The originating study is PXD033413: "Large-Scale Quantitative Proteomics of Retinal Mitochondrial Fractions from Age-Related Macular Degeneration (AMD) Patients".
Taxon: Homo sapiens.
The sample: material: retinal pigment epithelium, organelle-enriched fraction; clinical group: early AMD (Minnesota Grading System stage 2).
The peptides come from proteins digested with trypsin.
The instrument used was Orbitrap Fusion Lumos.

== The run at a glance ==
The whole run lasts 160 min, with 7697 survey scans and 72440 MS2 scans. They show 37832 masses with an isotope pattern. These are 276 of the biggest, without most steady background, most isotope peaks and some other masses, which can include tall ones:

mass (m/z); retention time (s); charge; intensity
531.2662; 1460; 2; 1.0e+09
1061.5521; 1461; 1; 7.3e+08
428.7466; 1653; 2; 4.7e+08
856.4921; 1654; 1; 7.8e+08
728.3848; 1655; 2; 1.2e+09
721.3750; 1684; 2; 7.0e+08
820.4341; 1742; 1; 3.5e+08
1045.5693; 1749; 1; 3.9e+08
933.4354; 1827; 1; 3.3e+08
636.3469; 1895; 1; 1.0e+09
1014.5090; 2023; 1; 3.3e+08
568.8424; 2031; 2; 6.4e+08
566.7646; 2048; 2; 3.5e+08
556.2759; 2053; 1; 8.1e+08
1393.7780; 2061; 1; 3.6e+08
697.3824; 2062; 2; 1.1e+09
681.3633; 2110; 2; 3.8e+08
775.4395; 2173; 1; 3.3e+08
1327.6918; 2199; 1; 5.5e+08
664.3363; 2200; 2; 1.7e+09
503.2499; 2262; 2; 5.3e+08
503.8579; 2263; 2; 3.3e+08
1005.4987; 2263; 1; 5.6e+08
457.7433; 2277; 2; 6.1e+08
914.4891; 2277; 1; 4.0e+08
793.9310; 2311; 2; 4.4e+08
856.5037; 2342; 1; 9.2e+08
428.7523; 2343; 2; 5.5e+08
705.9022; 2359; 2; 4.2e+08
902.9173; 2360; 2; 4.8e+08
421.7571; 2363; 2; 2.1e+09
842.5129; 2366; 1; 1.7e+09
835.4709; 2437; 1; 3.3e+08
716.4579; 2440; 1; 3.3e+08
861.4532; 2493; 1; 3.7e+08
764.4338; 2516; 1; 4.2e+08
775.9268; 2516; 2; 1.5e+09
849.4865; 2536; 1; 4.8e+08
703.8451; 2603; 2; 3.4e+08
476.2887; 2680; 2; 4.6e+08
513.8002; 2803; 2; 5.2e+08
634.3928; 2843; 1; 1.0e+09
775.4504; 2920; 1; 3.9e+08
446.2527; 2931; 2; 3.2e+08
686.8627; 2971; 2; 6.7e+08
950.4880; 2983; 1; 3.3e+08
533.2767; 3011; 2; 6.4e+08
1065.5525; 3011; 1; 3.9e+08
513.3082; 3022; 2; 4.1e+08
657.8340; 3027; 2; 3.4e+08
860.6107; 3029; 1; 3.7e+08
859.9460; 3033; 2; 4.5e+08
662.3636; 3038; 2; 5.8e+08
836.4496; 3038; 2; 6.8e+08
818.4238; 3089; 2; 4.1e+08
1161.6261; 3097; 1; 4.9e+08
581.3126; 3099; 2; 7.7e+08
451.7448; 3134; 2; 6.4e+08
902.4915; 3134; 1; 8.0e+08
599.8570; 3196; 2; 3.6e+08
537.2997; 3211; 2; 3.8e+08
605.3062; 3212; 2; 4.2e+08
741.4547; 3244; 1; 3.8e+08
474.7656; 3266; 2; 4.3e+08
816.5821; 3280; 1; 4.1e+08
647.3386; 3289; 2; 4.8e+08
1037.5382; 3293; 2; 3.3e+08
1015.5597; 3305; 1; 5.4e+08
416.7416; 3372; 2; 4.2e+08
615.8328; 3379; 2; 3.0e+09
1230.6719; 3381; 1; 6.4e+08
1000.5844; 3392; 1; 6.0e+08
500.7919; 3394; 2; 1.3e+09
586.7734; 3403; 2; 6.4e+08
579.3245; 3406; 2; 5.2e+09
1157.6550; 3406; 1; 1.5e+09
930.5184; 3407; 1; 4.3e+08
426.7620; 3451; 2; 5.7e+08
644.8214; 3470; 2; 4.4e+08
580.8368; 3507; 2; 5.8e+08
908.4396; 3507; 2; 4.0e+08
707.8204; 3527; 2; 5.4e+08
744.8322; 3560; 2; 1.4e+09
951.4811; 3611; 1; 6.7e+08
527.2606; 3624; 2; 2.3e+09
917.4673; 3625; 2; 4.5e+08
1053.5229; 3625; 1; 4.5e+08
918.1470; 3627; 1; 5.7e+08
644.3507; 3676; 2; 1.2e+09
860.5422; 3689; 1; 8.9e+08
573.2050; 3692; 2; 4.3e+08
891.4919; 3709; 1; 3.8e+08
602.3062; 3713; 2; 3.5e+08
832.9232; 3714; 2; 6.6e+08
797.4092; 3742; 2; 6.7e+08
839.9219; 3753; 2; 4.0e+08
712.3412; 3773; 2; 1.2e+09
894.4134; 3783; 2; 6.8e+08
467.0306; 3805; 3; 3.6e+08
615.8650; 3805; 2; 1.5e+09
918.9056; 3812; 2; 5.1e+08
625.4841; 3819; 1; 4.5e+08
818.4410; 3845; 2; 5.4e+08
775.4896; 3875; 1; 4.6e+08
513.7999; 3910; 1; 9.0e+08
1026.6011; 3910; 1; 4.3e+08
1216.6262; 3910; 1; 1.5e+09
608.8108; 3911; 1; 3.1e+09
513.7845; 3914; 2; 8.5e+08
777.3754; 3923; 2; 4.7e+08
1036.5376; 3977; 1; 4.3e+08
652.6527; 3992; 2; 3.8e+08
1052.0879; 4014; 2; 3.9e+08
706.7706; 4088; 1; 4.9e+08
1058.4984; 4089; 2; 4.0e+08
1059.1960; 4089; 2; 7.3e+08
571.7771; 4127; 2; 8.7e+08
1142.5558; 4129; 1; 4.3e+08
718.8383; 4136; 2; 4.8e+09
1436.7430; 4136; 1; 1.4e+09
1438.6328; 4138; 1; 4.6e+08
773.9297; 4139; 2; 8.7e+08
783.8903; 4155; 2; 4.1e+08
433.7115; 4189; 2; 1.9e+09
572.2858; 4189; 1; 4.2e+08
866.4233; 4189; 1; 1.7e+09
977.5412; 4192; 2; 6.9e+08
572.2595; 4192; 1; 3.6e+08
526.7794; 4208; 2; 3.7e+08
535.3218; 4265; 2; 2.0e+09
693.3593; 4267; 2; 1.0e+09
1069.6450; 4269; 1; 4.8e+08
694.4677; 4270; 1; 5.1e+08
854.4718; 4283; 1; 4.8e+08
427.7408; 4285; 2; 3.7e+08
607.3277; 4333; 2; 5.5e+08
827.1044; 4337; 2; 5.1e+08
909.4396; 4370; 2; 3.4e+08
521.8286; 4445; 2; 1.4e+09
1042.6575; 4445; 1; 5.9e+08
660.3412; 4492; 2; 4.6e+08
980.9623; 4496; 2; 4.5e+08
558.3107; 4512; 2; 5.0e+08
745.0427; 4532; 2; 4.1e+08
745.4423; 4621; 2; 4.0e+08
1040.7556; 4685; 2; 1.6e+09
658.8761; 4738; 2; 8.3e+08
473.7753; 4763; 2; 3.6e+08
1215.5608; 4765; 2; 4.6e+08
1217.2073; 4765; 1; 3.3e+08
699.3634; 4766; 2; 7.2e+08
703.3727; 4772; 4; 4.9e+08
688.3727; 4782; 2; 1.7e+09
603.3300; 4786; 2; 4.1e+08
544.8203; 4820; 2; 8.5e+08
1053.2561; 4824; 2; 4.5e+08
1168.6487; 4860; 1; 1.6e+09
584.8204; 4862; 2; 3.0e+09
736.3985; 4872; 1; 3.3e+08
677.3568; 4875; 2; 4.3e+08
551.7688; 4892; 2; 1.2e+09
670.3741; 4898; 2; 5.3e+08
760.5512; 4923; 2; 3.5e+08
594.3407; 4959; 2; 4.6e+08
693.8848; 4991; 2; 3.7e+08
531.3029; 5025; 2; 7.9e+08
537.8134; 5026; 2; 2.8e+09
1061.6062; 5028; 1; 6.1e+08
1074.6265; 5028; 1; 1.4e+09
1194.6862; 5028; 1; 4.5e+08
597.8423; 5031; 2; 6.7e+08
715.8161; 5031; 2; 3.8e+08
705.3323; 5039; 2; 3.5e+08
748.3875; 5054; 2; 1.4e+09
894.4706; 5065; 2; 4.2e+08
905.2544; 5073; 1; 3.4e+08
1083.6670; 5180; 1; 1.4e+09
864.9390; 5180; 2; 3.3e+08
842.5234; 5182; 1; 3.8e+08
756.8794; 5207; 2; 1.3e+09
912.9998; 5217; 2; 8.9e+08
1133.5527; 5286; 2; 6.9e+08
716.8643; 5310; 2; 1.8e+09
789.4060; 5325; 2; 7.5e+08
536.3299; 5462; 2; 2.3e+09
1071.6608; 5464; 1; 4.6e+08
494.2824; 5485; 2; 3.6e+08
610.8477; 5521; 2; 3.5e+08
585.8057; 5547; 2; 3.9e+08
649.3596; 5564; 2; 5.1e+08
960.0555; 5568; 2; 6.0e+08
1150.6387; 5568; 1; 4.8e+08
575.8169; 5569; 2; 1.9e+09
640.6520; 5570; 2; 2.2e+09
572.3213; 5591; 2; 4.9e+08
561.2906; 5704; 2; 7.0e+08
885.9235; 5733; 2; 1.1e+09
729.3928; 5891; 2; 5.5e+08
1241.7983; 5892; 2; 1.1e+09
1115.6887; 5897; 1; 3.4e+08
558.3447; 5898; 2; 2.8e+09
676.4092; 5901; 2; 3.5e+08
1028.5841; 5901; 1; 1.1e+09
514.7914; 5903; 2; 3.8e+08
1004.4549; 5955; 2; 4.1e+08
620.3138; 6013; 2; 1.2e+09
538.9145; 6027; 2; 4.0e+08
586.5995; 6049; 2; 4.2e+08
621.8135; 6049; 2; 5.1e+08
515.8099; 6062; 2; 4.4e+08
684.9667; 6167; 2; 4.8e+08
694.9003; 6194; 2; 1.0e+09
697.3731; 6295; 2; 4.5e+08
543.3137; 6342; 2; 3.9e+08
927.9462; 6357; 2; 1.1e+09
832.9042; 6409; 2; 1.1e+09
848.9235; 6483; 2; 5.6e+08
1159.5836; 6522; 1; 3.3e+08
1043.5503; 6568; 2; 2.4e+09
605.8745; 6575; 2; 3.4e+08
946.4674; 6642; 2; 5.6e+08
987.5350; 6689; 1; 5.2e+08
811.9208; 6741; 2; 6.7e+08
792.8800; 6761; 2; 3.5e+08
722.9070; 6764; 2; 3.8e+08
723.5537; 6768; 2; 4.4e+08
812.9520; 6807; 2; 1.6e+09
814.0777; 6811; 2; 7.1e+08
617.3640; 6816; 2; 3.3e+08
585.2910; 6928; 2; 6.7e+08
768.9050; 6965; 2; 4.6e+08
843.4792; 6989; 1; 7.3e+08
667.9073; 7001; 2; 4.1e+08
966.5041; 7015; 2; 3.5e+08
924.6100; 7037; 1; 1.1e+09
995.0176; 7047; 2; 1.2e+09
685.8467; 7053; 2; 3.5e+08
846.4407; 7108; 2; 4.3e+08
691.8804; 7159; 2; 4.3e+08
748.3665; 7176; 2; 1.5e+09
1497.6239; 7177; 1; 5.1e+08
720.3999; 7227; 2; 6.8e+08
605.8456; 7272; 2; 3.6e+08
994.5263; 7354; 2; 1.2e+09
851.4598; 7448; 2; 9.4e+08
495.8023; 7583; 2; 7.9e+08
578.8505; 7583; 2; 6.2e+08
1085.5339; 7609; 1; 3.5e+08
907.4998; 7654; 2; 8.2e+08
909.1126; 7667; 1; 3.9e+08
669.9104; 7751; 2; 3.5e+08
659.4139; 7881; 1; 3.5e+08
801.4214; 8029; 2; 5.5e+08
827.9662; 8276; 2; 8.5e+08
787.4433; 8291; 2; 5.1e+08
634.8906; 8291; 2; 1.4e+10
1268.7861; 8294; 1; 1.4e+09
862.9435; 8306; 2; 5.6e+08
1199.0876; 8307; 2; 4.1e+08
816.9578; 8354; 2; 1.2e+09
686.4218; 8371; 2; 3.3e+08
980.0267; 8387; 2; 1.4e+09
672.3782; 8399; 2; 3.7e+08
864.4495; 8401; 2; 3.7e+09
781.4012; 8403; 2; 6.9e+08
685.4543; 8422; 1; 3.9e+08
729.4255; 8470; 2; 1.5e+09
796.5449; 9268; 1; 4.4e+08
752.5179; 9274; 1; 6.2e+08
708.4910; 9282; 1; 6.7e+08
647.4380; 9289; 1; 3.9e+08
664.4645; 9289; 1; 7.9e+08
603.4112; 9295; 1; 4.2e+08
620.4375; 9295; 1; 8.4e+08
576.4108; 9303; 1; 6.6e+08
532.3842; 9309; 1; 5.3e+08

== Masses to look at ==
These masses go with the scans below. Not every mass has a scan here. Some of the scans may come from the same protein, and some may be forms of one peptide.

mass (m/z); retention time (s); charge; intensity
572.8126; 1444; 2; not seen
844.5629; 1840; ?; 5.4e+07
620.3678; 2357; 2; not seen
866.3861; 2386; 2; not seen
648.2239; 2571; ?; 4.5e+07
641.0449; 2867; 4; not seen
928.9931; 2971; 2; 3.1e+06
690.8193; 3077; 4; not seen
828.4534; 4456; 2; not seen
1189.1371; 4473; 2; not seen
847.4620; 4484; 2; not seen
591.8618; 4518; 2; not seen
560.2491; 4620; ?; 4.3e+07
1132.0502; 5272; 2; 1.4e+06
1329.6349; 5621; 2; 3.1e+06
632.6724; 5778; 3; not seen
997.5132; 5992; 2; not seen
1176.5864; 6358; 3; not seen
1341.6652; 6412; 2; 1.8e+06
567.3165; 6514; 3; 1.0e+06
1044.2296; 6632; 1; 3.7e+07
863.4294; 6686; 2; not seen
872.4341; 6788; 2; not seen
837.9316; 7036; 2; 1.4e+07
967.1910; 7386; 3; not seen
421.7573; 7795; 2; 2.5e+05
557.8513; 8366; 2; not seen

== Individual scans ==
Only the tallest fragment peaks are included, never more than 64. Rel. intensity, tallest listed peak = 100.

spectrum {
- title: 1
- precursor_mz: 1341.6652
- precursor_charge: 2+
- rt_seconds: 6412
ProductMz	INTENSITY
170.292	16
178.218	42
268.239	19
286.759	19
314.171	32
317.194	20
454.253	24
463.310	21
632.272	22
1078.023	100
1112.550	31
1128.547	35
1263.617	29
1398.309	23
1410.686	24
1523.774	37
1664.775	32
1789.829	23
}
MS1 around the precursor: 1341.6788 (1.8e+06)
Ranking:
  LAELTPGFSGADIANIC[+57.0215]NEAALHAAR, 0.90
Protein: Mitochondrial inner membrane m-AAA protease component paraplegin (SPG7, Q9UQ90)
Interpreted peaks: 314.171 = b3 | 317.194 = y3 | 454.253 = y4 | 1078.023 = y21²⁺ | 1128.547 = y22²⁺ | 1410.686 = y13 | 1523.774 = y14

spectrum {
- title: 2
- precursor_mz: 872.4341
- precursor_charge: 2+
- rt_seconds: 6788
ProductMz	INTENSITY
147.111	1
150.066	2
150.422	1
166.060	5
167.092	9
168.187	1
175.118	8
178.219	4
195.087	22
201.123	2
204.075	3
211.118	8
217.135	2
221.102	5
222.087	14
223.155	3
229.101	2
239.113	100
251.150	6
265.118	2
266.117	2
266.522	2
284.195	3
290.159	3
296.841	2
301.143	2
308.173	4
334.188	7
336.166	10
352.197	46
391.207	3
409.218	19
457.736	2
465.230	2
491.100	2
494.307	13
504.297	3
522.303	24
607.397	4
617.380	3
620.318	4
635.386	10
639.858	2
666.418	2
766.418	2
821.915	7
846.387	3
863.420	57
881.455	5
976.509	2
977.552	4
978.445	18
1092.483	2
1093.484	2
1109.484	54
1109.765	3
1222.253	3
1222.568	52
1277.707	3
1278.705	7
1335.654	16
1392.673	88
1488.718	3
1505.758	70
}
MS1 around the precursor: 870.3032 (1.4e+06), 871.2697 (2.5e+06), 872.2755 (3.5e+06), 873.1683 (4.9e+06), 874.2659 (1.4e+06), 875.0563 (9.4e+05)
Ranking:
  THLGLIMDGWNSMIR, 0.99
Protein: Phosphatidylinositol-3-phosphatase SAC1 (SACM1L, Q9NTJ5)
Interpreted peaks: 175.118 = y1 | 211.118 = a2 | 221.102 = b2-H2O | 223.155 = int. HL-CO | 239.113 = b2 | 251.150 = int. HL | 284.195 = int. LGL | 308.173 = int. HLG | 334.188 = b3-H2O | 352.197 = b3 | 391.207 = b4-H2O | 409.218 = b4 | 494.307 = a5 | 504.297 = b5-H2O | 522.303 = b5 | 617.380 = b6-H2O | 620.318 = y5 | 635.386 = b6 | 821.915 = y14²⁺ | 846.387 = y7-NH3 | 863.420 = y7 | 881.455 = b8 | 978.445 = y8 | 1109.484 = y9 | 1222.568 = y10 | 1335.654 = y11 | 1392.673 = y12 | 1488.718 = y13-NH3 | 1505.758 = y13

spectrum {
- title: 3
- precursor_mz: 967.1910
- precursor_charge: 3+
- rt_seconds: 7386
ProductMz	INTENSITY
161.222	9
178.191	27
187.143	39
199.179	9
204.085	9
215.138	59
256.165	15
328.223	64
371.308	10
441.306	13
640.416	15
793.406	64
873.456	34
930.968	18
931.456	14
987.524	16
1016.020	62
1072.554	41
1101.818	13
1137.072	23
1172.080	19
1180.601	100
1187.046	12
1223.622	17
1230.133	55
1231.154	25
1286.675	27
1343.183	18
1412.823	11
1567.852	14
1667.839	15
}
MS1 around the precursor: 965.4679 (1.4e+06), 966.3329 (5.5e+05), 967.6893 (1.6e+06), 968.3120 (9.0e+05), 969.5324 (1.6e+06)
Ranking:
  TLLLVSELGLDSEVLPVRGDHPAAQNR, 0.90
Protein: Protoporphyrinogen oxidase (PPOX, P50336)
Interpreted peaks: 187.143 = a2 | 215.138 = b2 | 328.223 = b3 | 441.306 = b4 | 793.406 = y7 | 873.456 = y16²⁺ | 930.968 = y17²⁺ | 1016.020 = y19²⁺ | 1072.554 = y20²⁺ | 1172.080 = y22-NH3²⁺ | 1180.601 = y22²⁺ | 1230.133 = y23²⁺ | 1286.675 = y24²⁺

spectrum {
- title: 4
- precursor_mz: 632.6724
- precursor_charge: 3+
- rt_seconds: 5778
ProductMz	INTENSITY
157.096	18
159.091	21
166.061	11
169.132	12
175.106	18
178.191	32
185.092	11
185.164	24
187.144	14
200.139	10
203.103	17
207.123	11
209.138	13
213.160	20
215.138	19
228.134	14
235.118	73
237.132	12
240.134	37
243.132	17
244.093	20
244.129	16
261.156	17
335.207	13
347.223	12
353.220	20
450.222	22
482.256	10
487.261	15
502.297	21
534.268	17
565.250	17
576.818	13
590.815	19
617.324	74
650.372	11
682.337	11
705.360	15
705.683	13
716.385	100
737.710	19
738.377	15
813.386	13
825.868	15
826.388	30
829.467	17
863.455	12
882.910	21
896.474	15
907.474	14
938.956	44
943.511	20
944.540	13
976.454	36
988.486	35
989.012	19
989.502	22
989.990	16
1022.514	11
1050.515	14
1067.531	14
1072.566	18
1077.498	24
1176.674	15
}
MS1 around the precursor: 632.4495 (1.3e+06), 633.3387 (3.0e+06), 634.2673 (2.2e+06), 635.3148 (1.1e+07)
Ranking:
  [-17.0265]-QKLEDKVENLVDQLNK, 0.99
Protein: Thyroid receptor-interacting protein 11 (TRIP11, Q15643)
Interpreted peaks: 240.134 = b2 | 244.129 = y2-NH3 | 261.156 = y2 | 335.207 = b3-H2O | 353.220 = b3 | 482.256 = b4 | 502.297 = y4 | 534.268 = b9²⁺ | 590.815 = b10²⁺ | 617.324 = y5 | 650.372 = y11²⁺ | 716.385 = y6 | 829.467 = y7 | 943.511 = y8 | 1050.515 = b9-NH3 | 1067.531 = b9 | 1072.566 = y9

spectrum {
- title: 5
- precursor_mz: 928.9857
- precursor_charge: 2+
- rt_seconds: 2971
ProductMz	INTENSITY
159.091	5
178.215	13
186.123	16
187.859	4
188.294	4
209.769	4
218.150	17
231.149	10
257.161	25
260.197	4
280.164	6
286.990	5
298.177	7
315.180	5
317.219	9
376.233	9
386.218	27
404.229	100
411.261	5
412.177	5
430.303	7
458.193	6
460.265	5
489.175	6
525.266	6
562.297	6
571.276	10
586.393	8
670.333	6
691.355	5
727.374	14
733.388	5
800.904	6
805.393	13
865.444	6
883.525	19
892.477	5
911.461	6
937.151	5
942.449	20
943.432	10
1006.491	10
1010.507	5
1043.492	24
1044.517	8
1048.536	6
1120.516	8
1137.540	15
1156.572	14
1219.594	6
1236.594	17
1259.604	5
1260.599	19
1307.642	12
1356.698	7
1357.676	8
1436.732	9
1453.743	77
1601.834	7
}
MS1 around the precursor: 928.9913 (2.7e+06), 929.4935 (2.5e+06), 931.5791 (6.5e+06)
Ranking:
  AGKFPSLLTHNENMVAK, 0.99
Protein: Large ribosomal subunit protein uL1 (RPL10A, P62906)
Interpreted peaks: 186.123 = int. GK | 218.150 = y2 | 257.161 = b3 | 280.164 = int. PSL-H2O | 298.177 = int. PSL | 317.219 = y3 | 376.233 = a4 | 386.218 = b4-H2O | 404.229 = b4 | 411.261 = int. PSLL | 489.175 = int. NENM | 562.297 = y5 | 670.333 = y12-NH3²⁺ | 691.355 = y6 | 727.374 = y13²⁺ | 800.904 = y14²⁺ | 805.393 = y7 | 942.449 = y8 | 1043.492 = y9 | 1156.572 = y10 | 1356.698 = y12 | 1436.732 = y13-NH3 | 1453.743 = y13

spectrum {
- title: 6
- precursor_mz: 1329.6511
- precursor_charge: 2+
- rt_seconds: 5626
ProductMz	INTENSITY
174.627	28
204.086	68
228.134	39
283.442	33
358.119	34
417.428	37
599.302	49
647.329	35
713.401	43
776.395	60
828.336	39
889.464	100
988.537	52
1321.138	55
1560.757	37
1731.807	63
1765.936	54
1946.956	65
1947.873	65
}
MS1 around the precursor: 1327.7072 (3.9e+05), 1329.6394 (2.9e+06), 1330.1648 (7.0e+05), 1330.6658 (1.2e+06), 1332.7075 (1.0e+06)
Ranking:
  ELENLLSQEEEENIVLEEENKK, 0.90
Protein: Golgin subfamily B member 1 (GOLGB1, Q14789)
Interpreted peaks: 228.134 = int. NL | 599.302 = b5 | 647.329 = y5 | 889.464 = y7 | 988.537 = y8 | 1321.138 = prec-NH3²⁺ | 1731.807 = y14 | 1946.956 = y16

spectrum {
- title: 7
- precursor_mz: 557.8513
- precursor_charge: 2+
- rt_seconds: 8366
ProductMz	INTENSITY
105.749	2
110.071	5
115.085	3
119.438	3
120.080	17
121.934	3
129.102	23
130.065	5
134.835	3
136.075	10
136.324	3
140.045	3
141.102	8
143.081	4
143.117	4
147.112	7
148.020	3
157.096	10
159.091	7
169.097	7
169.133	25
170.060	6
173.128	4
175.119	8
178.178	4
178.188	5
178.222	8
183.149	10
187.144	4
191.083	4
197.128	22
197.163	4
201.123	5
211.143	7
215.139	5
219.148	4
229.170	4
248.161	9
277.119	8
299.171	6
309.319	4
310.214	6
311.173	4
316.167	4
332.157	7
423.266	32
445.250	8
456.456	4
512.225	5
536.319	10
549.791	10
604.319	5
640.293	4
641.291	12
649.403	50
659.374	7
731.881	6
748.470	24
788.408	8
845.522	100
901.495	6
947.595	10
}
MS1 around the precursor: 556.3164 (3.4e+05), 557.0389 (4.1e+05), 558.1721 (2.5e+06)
Ranking:
  GVIPVLTFLR, 0.99
Protein: NADH dehydrogenase [ubiquinone] iron-sulfur protein 3, mitochondrial (NDUFS3, O75489)
Interpreted peaks: 120.080 = Imm-F | 129.102 = a2 | 157.096 = b2 | 169.133 = int. PV-CO | 175.119 = y1 | 183.149 = int. IP-CO | 187.144 = int. LT-CO | 197.128 = int. PV | 211.143 = int. IP | 215.139 = int. LT | 310.214 = int. VIP | 423.266 = y7²⁺ | 536.319 = y4 | 649.403 = y5 | 748.470 = y6 | 845.522 = y7

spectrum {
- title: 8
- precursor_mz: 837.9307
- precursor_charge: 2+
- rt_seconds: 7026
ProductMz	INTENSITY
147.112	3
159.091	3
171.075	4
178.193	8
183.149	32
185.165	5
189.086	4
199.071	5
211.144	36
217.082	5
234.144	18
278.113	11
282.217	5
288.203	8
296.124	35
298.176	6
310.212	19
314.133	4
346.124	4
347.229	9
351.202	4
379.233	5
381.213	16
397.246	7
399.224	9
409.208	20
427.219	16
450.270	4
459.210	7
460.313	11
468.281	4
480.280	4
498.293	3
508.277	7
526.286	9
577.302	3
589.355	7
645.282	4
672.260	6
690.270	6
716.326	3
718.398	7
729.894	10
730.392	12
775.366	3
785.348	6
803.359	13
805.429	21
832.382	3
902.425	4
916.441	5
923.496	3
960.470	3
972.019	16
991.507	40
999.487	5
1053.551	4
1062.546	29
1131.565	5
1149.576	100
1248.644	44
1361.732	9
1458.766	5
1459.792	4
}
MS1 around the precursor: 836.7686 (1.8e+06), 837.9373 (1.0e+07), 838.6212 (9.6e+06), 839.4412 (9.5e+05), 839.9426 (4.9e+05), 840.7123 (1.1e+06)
Ranking:
  ESPLVSAWSEELISK, 0.99
Protein: GDH/6PGL endoplasmic bifunctional protein (H6PD, O95479)
Interpreted peaks: 147.112 = y1 | 159.091 = Imm-W | 183.149 = int. PL-CO | 189.086 = a2 | 199.071 = b2-H2O | 211.144 = int. PL | 217.082 = b2 | 234.144 = y2 | 296.124 = b3-H2O | 298.176 = int. SPL | 310.212 = int. PLV | 314.133 = b3 | 346.124 = int. SEE | 347.229 = y3 | 397.246 = int. SPLV | 399.224 = a4 | 409.208 = b4-H2O | 427.219 = b4 | 459.210 = int. SEEL | 460.313 = y4 | 468.281 = int. PLVSA | 498.293 = a5 | 508.277 = b5-H2O | 526.286 = b5 | 589.355 = y5 | 718.398 = y6 | 729.894 = y13²⁺ | 730.392 = y13²⁺ iso1 | 805.429 = y7 | 991.507 = y8 | 1062.546 = y9 | 1131.565 = y10-H2O | 1149.576 = y10 | 1248.644 = y11 | 1361.732 = y12

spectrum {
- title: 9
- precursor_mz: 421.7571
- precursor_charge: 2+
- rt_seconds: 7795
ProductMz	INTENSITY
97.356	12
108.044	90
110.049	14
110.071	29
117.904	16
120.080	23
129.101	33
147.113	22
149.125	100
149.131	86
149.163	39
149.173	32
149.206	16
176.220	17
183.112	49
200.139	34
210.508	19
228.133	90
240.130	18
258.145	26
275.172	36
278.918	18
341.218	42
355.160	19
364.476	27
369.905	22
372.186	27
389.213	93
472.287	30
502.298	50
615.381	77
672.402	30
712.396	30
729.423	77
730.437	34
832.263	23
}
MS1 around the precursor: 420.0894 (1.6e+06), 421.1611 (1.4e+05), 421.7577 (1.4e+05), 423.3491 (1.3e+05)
Ranking:
  INLINQK, 0.99
Protein: Phosphatidylinositol-3-phosphatase SAC1 (SACM1L, Q9NTJ5)
Interpreted peaks: 129.101 = y1-H2O | 147.113 = y1 | 200.139 = a2 | 228.133 = b2 | 258.145 = y2-NH3 | 275.172 = y2 | 341.218 = b3 | 372.186 = y3-NH3 | 389.213 = y3 | 502.298 = y4 | 615.381 = y5 | 712.396 = y6-NH3 | 729.423 = y6

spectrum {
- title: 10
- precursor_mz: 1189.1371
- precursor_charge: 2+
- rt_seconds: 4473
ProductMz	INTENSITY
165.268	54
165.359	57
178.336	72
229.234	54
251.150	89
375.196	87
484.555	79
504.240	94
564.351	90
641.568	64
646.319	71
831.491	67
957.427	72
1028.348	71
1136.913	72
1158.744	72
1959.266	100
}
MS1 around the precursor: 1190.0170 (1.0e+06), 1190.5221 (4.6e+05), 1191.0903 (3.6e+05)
Ranking:
  HLSIILEKDQLIQEAAAENNK, 0.90
Protein: Golgin subfamily B member 1 (GOLGB1, Q14789)
Interpreted peaks: 251.150 = b2 | 375.196 = y3 | 504.240 = y4 | 564.351 = b5 | 646.319 = y6 | 957.427 = y9-NH3

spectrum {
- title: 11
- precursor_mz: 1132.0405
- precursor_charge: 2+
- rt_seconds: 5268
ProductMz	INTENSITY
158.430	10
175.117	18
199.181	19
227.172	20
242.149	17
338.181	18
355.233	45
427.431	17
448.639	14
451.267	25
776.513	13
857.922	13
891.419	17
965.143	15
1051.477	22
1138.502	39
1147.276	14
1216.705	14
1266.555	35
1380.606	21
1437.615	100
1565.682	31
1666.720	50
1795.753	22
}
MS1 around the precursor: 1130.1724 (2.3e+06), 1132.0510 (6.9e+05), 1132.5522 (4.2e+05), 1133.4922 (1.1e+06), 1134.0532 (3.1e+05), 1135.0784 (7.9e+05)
Ranking:
  LLQLETQGNQSC[+57.0215]YNYLYR, 0.99
Protein: Protein C1orf43 (C1orf43, Q9BWL3)
Interpreted peaks: 175.117 = y1 | 199.181 = a2 | 227.172 = b2 | 242.149 = int. LQ | 338.181 = y2 | 355.233 = b3 | 451.267 = y3 | 891.419 = y6 | 1051.477 = y7 | 1138.502 = y8 | 1266.555 = y9 | 1380.606 = y10 | 1437.615 = y11 | 1565.682 = y12 | 1666.720 = y13 | 1795.753 = y14

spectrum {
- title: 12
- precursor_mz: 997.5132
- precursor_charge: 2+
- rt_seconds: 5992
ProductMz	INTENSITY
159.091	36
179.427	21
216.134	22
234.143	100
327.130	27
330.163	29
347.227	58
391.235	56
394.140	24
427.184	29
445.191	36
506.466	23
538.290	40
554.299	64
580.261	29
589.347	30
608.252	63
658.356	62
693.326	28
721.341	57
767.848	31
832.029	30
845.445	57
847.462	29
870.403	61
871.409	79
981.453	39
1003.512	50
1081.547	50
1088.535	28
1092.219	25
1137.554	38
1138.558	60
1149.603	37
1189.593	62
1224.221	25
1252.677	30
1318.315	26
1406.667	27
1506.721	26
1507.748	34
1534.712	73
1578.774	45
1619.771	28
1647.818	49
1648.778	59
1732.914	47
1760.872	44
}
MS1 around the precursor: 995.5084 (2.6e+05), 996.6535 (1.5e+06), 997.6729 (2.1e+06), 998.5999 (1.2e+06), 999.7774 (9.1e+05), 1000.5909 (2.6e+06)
Against scan 8, this peptide measures about 319.16 Da heavier. Recurring here: scan 8's y2, y3 and y5. Moved by the same mass: scan 8's b5 to 845.445 (b7 here).
Ranking:
  YRESPLVSAWSEELISK, 0.90
Protein: GDH/6PGL endoplasmic bifunctional protein (H6PD, O95479)
Interpreted peaks: 159.091 = Imm-W | 216.134 = y2-H2O | 234.143 = y2 | 347.227 = y3 | 589.347 = y5 | 845.445 = b7 | 1003.512 = b9 | 1189.593 = b10 | 1506.721 = a13 | 1534.712 = b13 | 1760.872 = b15

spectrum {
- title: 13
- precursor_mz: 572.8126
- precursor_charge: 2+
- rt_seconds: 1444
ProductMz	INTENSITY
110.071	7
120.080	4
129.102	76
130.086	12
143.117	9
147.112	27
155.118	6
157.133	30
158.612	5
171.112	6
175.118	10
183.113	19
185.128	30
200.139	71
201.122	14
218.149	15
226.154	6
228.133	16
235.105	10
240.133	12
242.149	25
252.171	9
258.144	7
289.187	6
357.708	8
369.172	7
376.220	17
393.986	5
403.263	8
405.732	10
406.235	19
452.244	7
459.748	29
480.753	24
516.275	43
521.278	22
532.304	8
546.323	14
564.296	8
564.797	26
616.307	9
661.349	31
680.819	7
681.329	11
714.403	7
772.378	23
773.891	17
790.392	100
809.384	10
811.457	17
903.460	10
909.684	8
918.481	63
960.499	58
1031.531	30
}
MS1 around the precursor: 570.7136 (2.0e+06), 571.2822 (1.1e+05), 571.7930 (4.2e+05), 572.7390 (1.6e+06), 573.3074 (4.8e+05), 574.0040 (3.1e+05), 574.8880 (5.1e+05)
Ranking:
  IAGLEEEKQK, 0.99
Protein: Golgin subfamily B member 1 (GOLGB1, Q14789)
Interpreted peaks: 129.102 = y1-H2O | 130.086 = y1-NH3 | 143.117 = int. GL-CO | 147.112 = y1 | 157.133 = a2 | 171.112 = int. GL | 185.128 = b2 | 242.149 = b3 | 258.144 = y2-NH3 | 403.263 = y3 | 452.244 = y7²⁺ | 480.753 = y8²⁺ | 516.275 = y9²⁺ | 532.304 = y4 | 564.296 = prec-NH3²⁺ | 661.349 = y5 | 772.378 = y6-H2O | 790.392 = y6 | 960.499 = y8 | 1031.531 = y9
Likely also present: NLKEDGISAAK/2 at m/z 573.31, with 218.149 = y2 | 228.133 = b2 | 289.187 = y3 | 376.220 = y4 | 546.323 = y6 | 918.481 = y9

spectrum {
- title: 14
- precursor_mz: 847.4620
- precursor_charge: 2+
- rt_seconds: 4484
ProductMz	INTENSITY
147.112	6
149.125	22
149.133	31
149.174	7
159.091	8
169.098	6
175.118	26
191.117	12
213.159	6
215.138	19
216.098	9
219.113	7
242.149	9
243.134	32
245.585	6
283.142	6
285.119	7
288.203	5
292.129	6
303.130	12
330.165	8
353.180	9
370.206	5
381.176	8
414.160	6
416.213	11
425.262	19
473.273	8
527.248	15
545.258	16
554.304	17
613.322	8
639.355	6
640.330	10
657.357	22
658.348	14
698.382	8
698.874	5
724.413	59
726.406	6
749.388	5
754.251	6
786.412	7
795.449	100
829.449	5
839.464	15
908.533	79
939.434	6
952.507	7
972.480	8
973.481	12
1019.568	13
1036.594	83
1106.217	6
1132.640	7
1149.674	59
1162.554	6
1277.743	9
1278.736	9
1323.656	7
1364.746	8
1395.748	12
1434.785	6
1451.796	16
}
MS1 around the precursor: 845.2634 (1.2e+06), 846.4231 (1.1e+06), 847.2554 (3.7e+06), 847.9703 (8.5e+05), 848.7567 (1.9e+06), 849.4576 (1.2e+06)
Ranking:
  LESSQLQIAGLEHLR, 0.99
Protein: Golgin subfamily B member 1 (GOLGB1, Q14789)
Interpreted peaks: 175.118 = y1 | 215.138 = a2 | 216.098 = int. SQ | 242.149 = int. QL | 243.134 = b2 | 285.119 = int. SSQ-H2O | 288.203 = y2 | 303.130 = int. SSQ | 330.165 = b3 | 416.213 = int. SSQL | 425.262 = y3 | 527.248 = b5-H2O | 545.258 = b5 | 554.304 = y4 | 640.330 = b6-H2O | 658.348 = b6 | 724.413 = y6 | 726.406 = y13²⁺ | 786.412 = b7 | 795.449 = y7 | 908.533 = y8 | 952.507 = b9-H2O | 1019.568 = y9-NH3 | 1036.594 = y9 | 1132.640 = y10-NH3 | 1149.674 = y10 | 1277.743 = y11 | 1278.736 = y11 iso1 | 1364.746 = y12 | 1434.785 = y13-NH3 | 1451.796 = y13

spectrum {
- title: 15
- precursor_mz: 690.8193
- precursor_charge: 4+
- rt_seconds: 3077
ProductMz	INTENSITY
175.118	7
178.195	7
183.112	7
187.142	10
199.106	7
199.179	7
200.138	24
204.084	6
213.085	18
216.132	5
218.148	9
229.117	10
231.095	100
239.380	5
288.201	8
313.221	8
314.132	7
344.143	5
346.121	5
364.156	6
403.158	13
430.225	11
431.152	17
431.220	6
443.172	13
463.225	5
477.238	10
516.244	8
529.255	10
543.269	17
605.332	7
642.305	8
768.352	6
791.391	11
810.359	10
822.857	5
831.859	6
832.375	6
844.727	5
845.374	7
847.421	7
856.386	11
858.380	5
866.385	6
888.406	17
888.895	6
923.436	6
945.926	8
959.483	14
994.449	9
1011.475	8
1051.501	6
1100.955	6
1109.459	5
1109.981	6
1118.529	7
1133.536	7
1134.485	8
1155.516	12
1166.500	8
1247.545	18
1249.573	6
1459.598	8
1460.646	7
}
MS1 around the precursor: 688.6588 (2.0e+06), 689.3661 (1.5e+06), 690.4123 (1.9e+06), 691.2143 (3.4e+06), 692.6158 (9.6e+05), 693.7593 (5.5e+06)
Ranking:
  AKIDDPTDSKPEDWDKPEHIPDPD, 0.90
Protein: Calreticulin (CALR, P27797)
Interpreted peaks: 183.112 = b2-NH3 | 200.138 = b2 | 213.085 = y2-H2O | 231.095 = y2 | 313.221 = b3 | 314.132 = int. DPT | 344.143 = int. IDD | 346.121 = y3 | 364.156 = int. PEH | 431.152 = int. EDW | 443.172 = y4 | 463.225 = int. HIPD | 477.238 = int. PEHI | 529.255 = int. PTDSK | 543.269 = b5

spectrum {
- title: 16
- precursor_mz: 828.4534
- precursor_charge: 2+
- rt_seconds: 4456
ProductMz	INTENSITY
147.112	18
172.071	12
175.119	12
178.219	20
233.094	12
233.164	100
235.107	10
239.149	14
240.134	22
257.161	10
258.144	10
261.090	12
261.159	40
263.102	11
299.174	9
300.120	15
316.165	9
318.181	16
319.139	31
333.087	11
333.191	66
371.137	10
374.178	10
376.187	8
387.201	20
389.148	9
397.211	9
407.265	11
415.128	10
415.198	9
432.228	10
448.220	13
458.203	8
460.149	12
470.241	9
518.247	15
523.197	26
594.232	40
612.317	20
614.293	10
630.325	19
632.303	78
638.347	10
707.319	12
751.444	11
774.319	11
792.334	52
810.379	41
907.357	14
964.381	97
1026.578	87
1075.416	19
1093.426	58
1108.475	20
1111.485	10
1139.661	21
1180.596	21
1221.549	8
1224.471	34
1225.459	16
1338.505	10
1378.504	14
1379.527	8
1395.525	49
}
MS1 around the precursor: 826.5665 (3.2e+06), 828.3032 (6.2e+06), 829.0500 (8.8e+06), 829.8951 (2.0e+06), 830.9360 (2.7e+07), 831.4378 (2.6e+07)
Ranking:
  EMQKLPEAVQLIEK, 0.90
Protein: Gamma-soluble NSF attachment protein (NAPG, Q99747)
Interpreted peaks: 147.112 = y1 | 233.094 = a2 | 258.144 = y2-H2O | 261.090 = b2 | 371.137 = b3-H2O | 389.148 = b3 | 612.317 = b5-H2O | 630.325 = b5 | 1026.578 = y9 | 1139.661 = y10
Likely also present: LFGNMEGDC[+57.0215]PSDWK/2 at m/z 828.34, with 261.159 = b2 | 318.181 = b3 | 333.191 = y2 | 448.220 = y3 | 632.303 = y5 | 792.334 = y6 | 907.357 = y7 | 964.381 = y8 | 1093.426 = y9 | 1338.505 = y11 | 1395.525 = y12

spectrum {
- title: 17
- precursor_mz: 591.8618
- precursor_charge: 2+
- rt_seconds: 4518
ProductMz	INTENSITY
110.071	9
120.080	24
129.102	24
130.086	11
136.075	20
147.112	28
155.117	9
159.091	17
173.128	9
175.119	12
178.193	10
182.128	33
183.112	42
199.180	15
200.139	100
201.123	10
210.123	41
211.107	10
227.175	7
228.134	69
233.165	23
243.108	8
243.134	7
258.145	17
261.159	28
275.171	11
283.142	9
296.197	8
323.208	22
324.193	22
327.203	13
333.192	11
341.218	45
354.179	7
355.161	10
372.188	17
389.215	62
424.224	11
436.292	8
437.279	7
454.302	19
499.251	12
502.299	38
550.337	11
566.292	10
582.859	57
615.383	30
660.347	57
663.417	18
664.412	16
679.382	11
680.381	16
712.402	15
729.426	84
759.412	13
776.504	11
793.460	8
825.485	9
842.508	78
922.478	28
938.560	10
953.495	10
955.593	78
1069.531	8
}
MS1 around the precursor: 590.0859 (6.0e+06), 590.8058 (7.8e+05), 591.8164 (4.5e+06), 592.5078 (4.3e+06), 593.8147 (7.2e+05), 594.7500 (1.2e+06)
Compared with scan 9, this peptide measures about 340.21 Da heavier. Recurring here: that scan's y1, y2, y3, y4, y5 and y6.
Ranking:
  QVIINLINQK, 0.99
Protein: Phosphatidylinositol-3-phosphatase SAC1 (SACM1L, Q9NTJ5)
Interpreted peaks: 129.102 = y1-H2O | 130.086 = y1-NH3 | 147.112 = y1 | 199.180 = int. II-CO | 200.139 = a2 | 210.123 = b2-H2O | 211.107 = b2-NH3 | 227.175 = int. II | 228.134 = b2 | 243.108 = int. NQ | 258.145 = y2-NH3 | 275.171 = y2 | 323.208 = b3-H2O | 324.193 = b3-NH3 | 341.218 = b3 | 372.188 = y3-NH3 | 389.215 = y3 | 436.292 = b4-H2O | 437.279 = b4-NH3 | 454.302 = b4 | 502.299 = y4 | 550.337 = b5-H2O | 582.859 = prec-H2O²⁺ | 615.383 = y5 | 663.417 = b6-H2O | 712.402 = y6-NH3 | 729.426 = y6 | 776.504 = b7-H2O | 825.485 = y7-NH3 | 842.508 = y7 | 938.560 = y8-NH3 | 955.593 = y8

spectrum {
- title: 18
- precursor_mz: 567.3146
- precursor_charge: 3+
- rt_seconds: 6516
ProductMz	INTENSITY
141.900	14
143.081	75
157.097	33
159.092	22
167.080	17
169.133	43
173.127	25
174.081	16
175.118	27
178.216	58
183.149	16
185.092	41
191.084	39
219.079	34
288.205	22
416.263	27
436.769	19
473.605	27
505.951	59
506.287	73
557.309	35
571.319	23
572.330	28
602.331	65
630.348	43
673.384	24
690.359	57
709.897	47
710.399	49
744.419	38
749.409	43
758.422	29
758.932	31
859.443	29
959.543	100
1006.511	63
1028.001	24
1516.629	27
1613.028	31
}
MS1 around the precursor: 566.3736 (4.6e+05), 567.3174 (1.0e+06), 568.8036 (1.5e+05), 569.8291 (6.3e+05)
Ranking:
  PSPPFSKPLFWAGLR, 0.99
Protein: Protoporphyrinogen oxidase (PPOX, P50336)
Interpreted peaks: 157.097 = a2 | 159.092 = Imm-W | 167.080 = b2-H2O | 175.118 = y1 | 185.092 = b2 | 288.205 = y2 | 416.263 = y4 | 473.605 = y12³⁺ | 505.951 = y13³⁺ | 506.287 = y13³⁺ iso1 | 557.309 = int. PPFSK | 602.331 = y5 | 709.897 = y12²⁺ | 710.399 = y12²⁺ iso1 | 749.409 = y6 | 758.422 = y13²⁺ | 959.543 = y8

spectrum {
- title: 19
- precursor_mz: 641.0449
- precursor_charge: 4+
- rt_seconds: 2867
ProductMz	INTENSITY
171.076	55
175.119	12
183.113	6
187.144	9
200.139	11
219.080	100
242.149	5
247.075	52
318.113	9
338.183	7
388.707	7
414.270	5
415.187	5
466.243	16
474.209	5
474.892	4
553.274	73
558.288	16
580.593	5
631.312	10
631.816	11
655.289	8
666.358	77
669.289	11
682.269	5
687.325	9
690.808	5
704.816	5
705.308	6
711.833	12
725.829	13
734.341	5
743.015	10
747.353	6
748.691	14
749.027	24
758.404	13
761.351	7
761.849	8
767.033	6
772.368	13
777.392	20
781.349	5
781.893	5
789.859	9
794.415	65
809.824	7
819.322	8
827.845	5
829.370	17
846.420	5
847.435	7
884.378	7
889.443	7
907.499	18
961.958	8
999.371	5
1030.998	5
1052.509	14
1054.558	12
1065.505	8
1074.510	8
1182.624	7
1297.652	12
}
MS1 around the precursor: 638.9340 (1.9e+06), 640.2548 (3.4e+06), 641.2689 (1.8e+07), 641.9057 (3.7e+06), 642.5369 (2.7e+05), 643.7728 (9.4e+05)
Ranking:
  DMAPSHC[+57.0215]AEHKDQFLQLSQYR, 0.99
Protein: GDH/6PGL endoplasmic bifunctional protein (H6PD, O95479)
Interpreted peaks: 175.119 = y1 | 219.080 = a2 | 242.149 = int. LQ | 247.075 = b2 | 318.113 = b3 | 338.183 = y2 | 388.707 = y6-H2O²⁺ | 466.243 = y3 | 553.274 = y4 | 666.358 = y5 | 687.325 = y16³⁺ | 748.691 = y18³⁺ | 749.027 = y18³⁺ iso1 | 772.368 = y19³⁺ | 777.392 = y6-NH3 | 781.893 = y12²⁺ | 794.415 = y6 | 819.322 = b14-NH3²⁺ | 827.845 = b14²⁺ | 846.420 = y13²⁺ | 884.378 = b15²⁺ | 907.499 = y7 | 961.958 = y15²⁺ | 999.371 = b9 | 1054.558 = y8 | 1065.505 = y17-NH3²⁺ | 1182.624 = y9 | 1297.652 = y10
Likely also present: QVYMSLPQGEK/2 at m/z 640.32, with 558.288 = y5 | 758.404 = y7 | 889.443 = y8 | 1052.509 = y9

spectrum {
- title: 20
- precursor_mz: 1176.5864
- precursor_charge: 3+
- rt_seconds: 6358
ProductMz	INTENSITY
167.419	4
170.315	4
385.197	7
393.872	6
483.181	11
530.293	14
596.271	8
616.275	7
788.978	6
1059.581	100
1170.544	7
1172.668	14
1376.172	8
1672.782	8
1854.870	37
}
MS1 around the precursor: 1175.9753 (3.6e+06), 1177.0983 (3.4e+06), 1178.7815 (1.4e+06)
Ranking:
  VGHEPKKWPISGVLPHSGQLVWYMDYDAFLG at M+1, 0.55
  VGHEPKKWPISGVLPHSGQ[+0.9840]LVWYMDYDAFLG, 0.05
  something else, 0.40
The 1 Da shift has two readings: isotope or deamidation.
Protein: GDH/6PGL endoplasmic bifunctional protein (H6PD, O95479), if the peptide is right
Interpreted peaks for the first candidate: 530.293 = b9²⁺ | 1059.581 = b9 | 1172.668 = b10 | 1376.172 = y24²⁺

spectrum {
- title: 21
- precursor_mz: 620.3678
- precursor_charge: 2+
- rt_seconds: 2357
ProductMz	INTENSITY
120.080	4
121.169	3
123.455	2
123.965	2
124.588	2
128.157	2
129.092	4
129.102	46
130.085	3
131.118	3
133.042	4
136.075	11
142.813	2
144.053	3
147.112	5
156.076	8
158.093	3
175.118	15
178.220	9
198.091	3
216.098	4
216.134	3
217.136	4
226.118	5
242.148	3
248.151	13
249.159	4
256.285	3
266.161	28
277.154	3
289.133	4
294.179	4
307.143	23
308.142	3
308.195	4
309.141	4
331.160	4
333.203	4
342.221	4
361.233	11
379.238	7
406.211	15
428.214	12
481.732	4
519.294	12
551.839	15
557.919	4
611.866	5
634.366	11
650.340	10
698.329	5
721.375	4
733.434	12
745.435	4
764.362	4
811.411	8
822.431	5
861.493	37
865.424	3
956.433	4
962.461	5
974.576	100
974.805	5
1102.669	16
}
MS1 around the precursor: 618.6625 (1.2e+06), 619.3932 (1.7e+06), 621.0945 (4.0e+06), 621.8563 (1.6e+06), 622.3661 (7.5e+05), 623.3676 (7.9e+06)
Ranking:
  HKLQVFQALR, 0.99
Protein: GDH/6PGL endoplasmic bifunctional protein (H6PD, O95479)
Interpreted peaks: 120.080 = Imm-F | 158.093 = y1-NH3 | 175.118 = y1 | 242.148 = int. LQ | 248.151 = b2-H2O | 266.161 = b2 | 361.233 = b3-H2O | 551.839 = y9²⁺ | 634.366 = y5 | 733.434 = y6 | 861.493 = y7 | 974.576 = y8 | 1102.669 = y9

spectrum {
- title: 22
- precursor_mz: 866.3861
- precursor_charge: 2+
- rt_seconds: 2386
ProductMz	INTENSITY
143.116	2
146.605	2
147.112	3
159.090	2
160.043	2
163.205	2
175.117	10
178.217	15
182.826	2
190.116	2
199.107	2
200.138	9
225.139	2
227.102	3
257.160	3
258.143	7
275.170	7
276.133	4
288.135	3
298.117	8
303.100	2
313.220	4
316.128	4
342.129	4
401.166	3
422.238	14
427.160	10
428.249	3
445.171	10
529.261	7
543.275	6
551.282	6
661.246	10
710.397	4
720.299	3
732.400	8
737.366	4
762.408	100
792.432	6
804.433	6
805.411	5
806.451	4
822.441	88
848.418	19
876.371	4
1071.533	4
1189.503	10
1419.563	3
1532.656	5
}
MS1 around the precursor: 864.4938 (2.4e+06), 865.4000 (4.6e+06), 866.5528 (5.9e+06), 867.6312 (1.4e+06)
Relative to scan 15, this peptide measures about 1028.49 Da lighter. The peaks in common include that scan's b2, b3 and b5.
Ranking:
  AKIDDPTDSKPEDWD, 0.80
  something else, 0.20
Protein: Calreticulin (CALR, P27797), if the peptide is right
Interpreted peaks: 159.090 = Imm-W | 200.138 = b2 | 313.220 = b3 | 428.249 = b4 | 543.275 = b5 | 661.246 = y5 | 876.371 = y7 | 1071.533 = b10 | 1189.503 = y10 | 1419.563 = y12 | 1532.656 = y13

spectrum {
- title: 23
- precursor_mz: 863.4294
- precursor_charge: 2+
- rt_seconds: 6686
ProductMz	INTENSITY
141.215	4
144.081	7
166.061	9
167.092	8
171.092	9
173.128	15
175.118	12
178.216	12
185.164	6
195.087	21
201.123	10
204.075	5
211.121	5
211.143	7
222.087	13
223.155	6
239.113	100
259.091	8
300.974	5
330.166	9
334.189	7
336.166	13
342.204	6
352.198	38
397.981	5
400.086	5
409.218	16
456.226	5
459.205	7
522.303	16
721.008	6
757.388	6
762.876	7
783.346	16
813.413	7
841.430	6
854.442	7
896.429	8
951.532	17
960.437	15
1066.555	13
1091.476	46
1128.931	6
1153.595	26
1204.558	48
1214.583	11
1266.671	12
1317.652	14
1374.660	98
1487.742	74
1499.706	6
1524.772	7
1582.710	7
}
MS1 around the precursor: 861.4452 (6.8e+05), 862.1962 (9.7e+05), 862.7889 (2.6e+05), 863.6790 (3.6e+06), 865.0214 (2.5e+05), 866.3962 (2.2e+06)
Compared with scan 2, the neutral mass is about 18.01 Da lighter. Shared peaks include scan 2's b2, b3, b4, b5 and y1. Shifted by that mass: scan 2's y8 to 960.437, y9 to 1091.476, y10 to 1204.558, y11 to 1317.652, y12 to 1374.660.
Ranking:
  THLGLIMD[-18.0106]GWNSMIR, 0.65
  THLGLIMDGWNS[-18.0106]MIR, 0.15
  something else, 0.20
The site of the modification is ambiguous.
Protein: Phosphatidylinositol-3-phosphatase SAC1 (SACM1L, Q9NTJ5), if the peptide is right
Interpreted peaks for the first candidate: 175.118 = y1 | 211.121 = a2 | 239.113 = b2 | 334.189 = b3-H2O | 352.198 = b3 | 409.218 = b4 | 522.303 = b5 | 960.437 = y8 | 1091.476 = y9 | 1204.558 = y10 | 1317.652 = y11 | 1374.660 = y12 | 1487.742 = y13

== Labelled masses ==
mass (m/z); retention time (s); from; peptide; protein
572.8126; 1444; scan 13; IAGLEEEKQK; GOLGB1
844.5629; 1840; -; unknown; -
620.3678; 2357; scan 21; HKLQVFQALR; H6PD
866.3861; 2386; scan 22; AKIDDPTDSKPEDWD (uncertain); CALR, if the peptide is right
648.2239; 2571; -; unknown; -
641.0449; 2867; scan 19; DMAPSHC[+57.0215]AEHKDQFLQLSQYR; H6PD
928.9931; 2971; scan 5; AGKFPSLLTHNENMVAK; RPL10A
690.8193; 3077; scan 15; AKIDDPTDSKPEDWDKPEHIPDPD; CALR
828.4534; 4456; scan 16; EMQKLPEAVQLIEK; NAPG
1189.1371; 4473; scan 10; HLSIILEKDQLIQEAAAENNK; GOLGB1
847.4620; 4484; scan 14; LESSQLQIAGLEHLR; GOLGB1
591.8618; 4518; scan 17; QVIINLINQK; SACM1L
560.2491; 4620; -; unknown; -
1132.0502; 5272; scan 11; LLQLETQGNQSC[+57.0215]YNYLYR; C1orf43
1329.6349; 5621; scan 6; ELENLLSQEEEENIVLEEENKK; GOLGB1
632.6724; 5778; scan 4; [-17.0265]-QKLEDKVENLVDQLNK; TRIP11
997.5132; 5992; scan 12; YRESPLVSAWSEELISK; H6PD
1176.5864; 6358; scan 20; VGHEPKKWPISGVLPHSGQLVWYMDYDAFLG at M+1 (uncertain); H6PD, if the peptide is right
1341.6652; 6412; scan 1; LAELTPGFSGADIANIC[+57.0215]NEAALHAAR; SPG7
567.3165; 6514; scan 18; PSPPFSKPLFWAGLR; PPOX
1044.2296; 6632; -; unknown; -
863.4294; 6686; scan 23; THLGLIMD[-18.0106]GWNSMIR (uncertain); SACM1L, if the peptide is right
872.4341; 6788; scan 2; THLGLIMDGWNSMIR; SACM1L
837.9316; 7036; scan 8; ESPLVSAWSEELISK; H6PD
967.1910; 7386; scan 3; TLLLVSELGLDSEVLPVRGDHPAAQNR; PPOX
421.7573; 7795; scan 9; INLINQK; SACM1L
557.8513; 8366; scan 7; GVIPVLTFLR; NDUFS3

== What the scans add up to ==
- Scans 2, 9 and 17: 3 peptides of Phosphatidylinositol-3-phosphatase SAC1 (SACM1L, Q9NTJ5). These scans cover residues 302-311 and 466-480 of its 587 residues. Scan 23 may belong here too.
- Scans 3 and 18: 2 peptides of Protoporphyrinogen oxidase (PPOX, P50336). These scans cover residues 71-97 and 118-132 of its 477 residues.
- Scans 6, 10, 13 and 14: 4 peptides of Golgin subfamily B member 1 (GOLGB1, Q14789). These scans cover residues 1374-1388, 1849-1858, 2412-2433 and 2487-2507 of its 3259 residues.
- Scans 8, 12, 19 and 21: 4 peptides of GDH/6PGL endoplasmic bifunctional protein (H6PD, O95479). These scans cover residues 89-109, 292-301 and 550-566 of its 791 residues. Scan 20 may belong here too.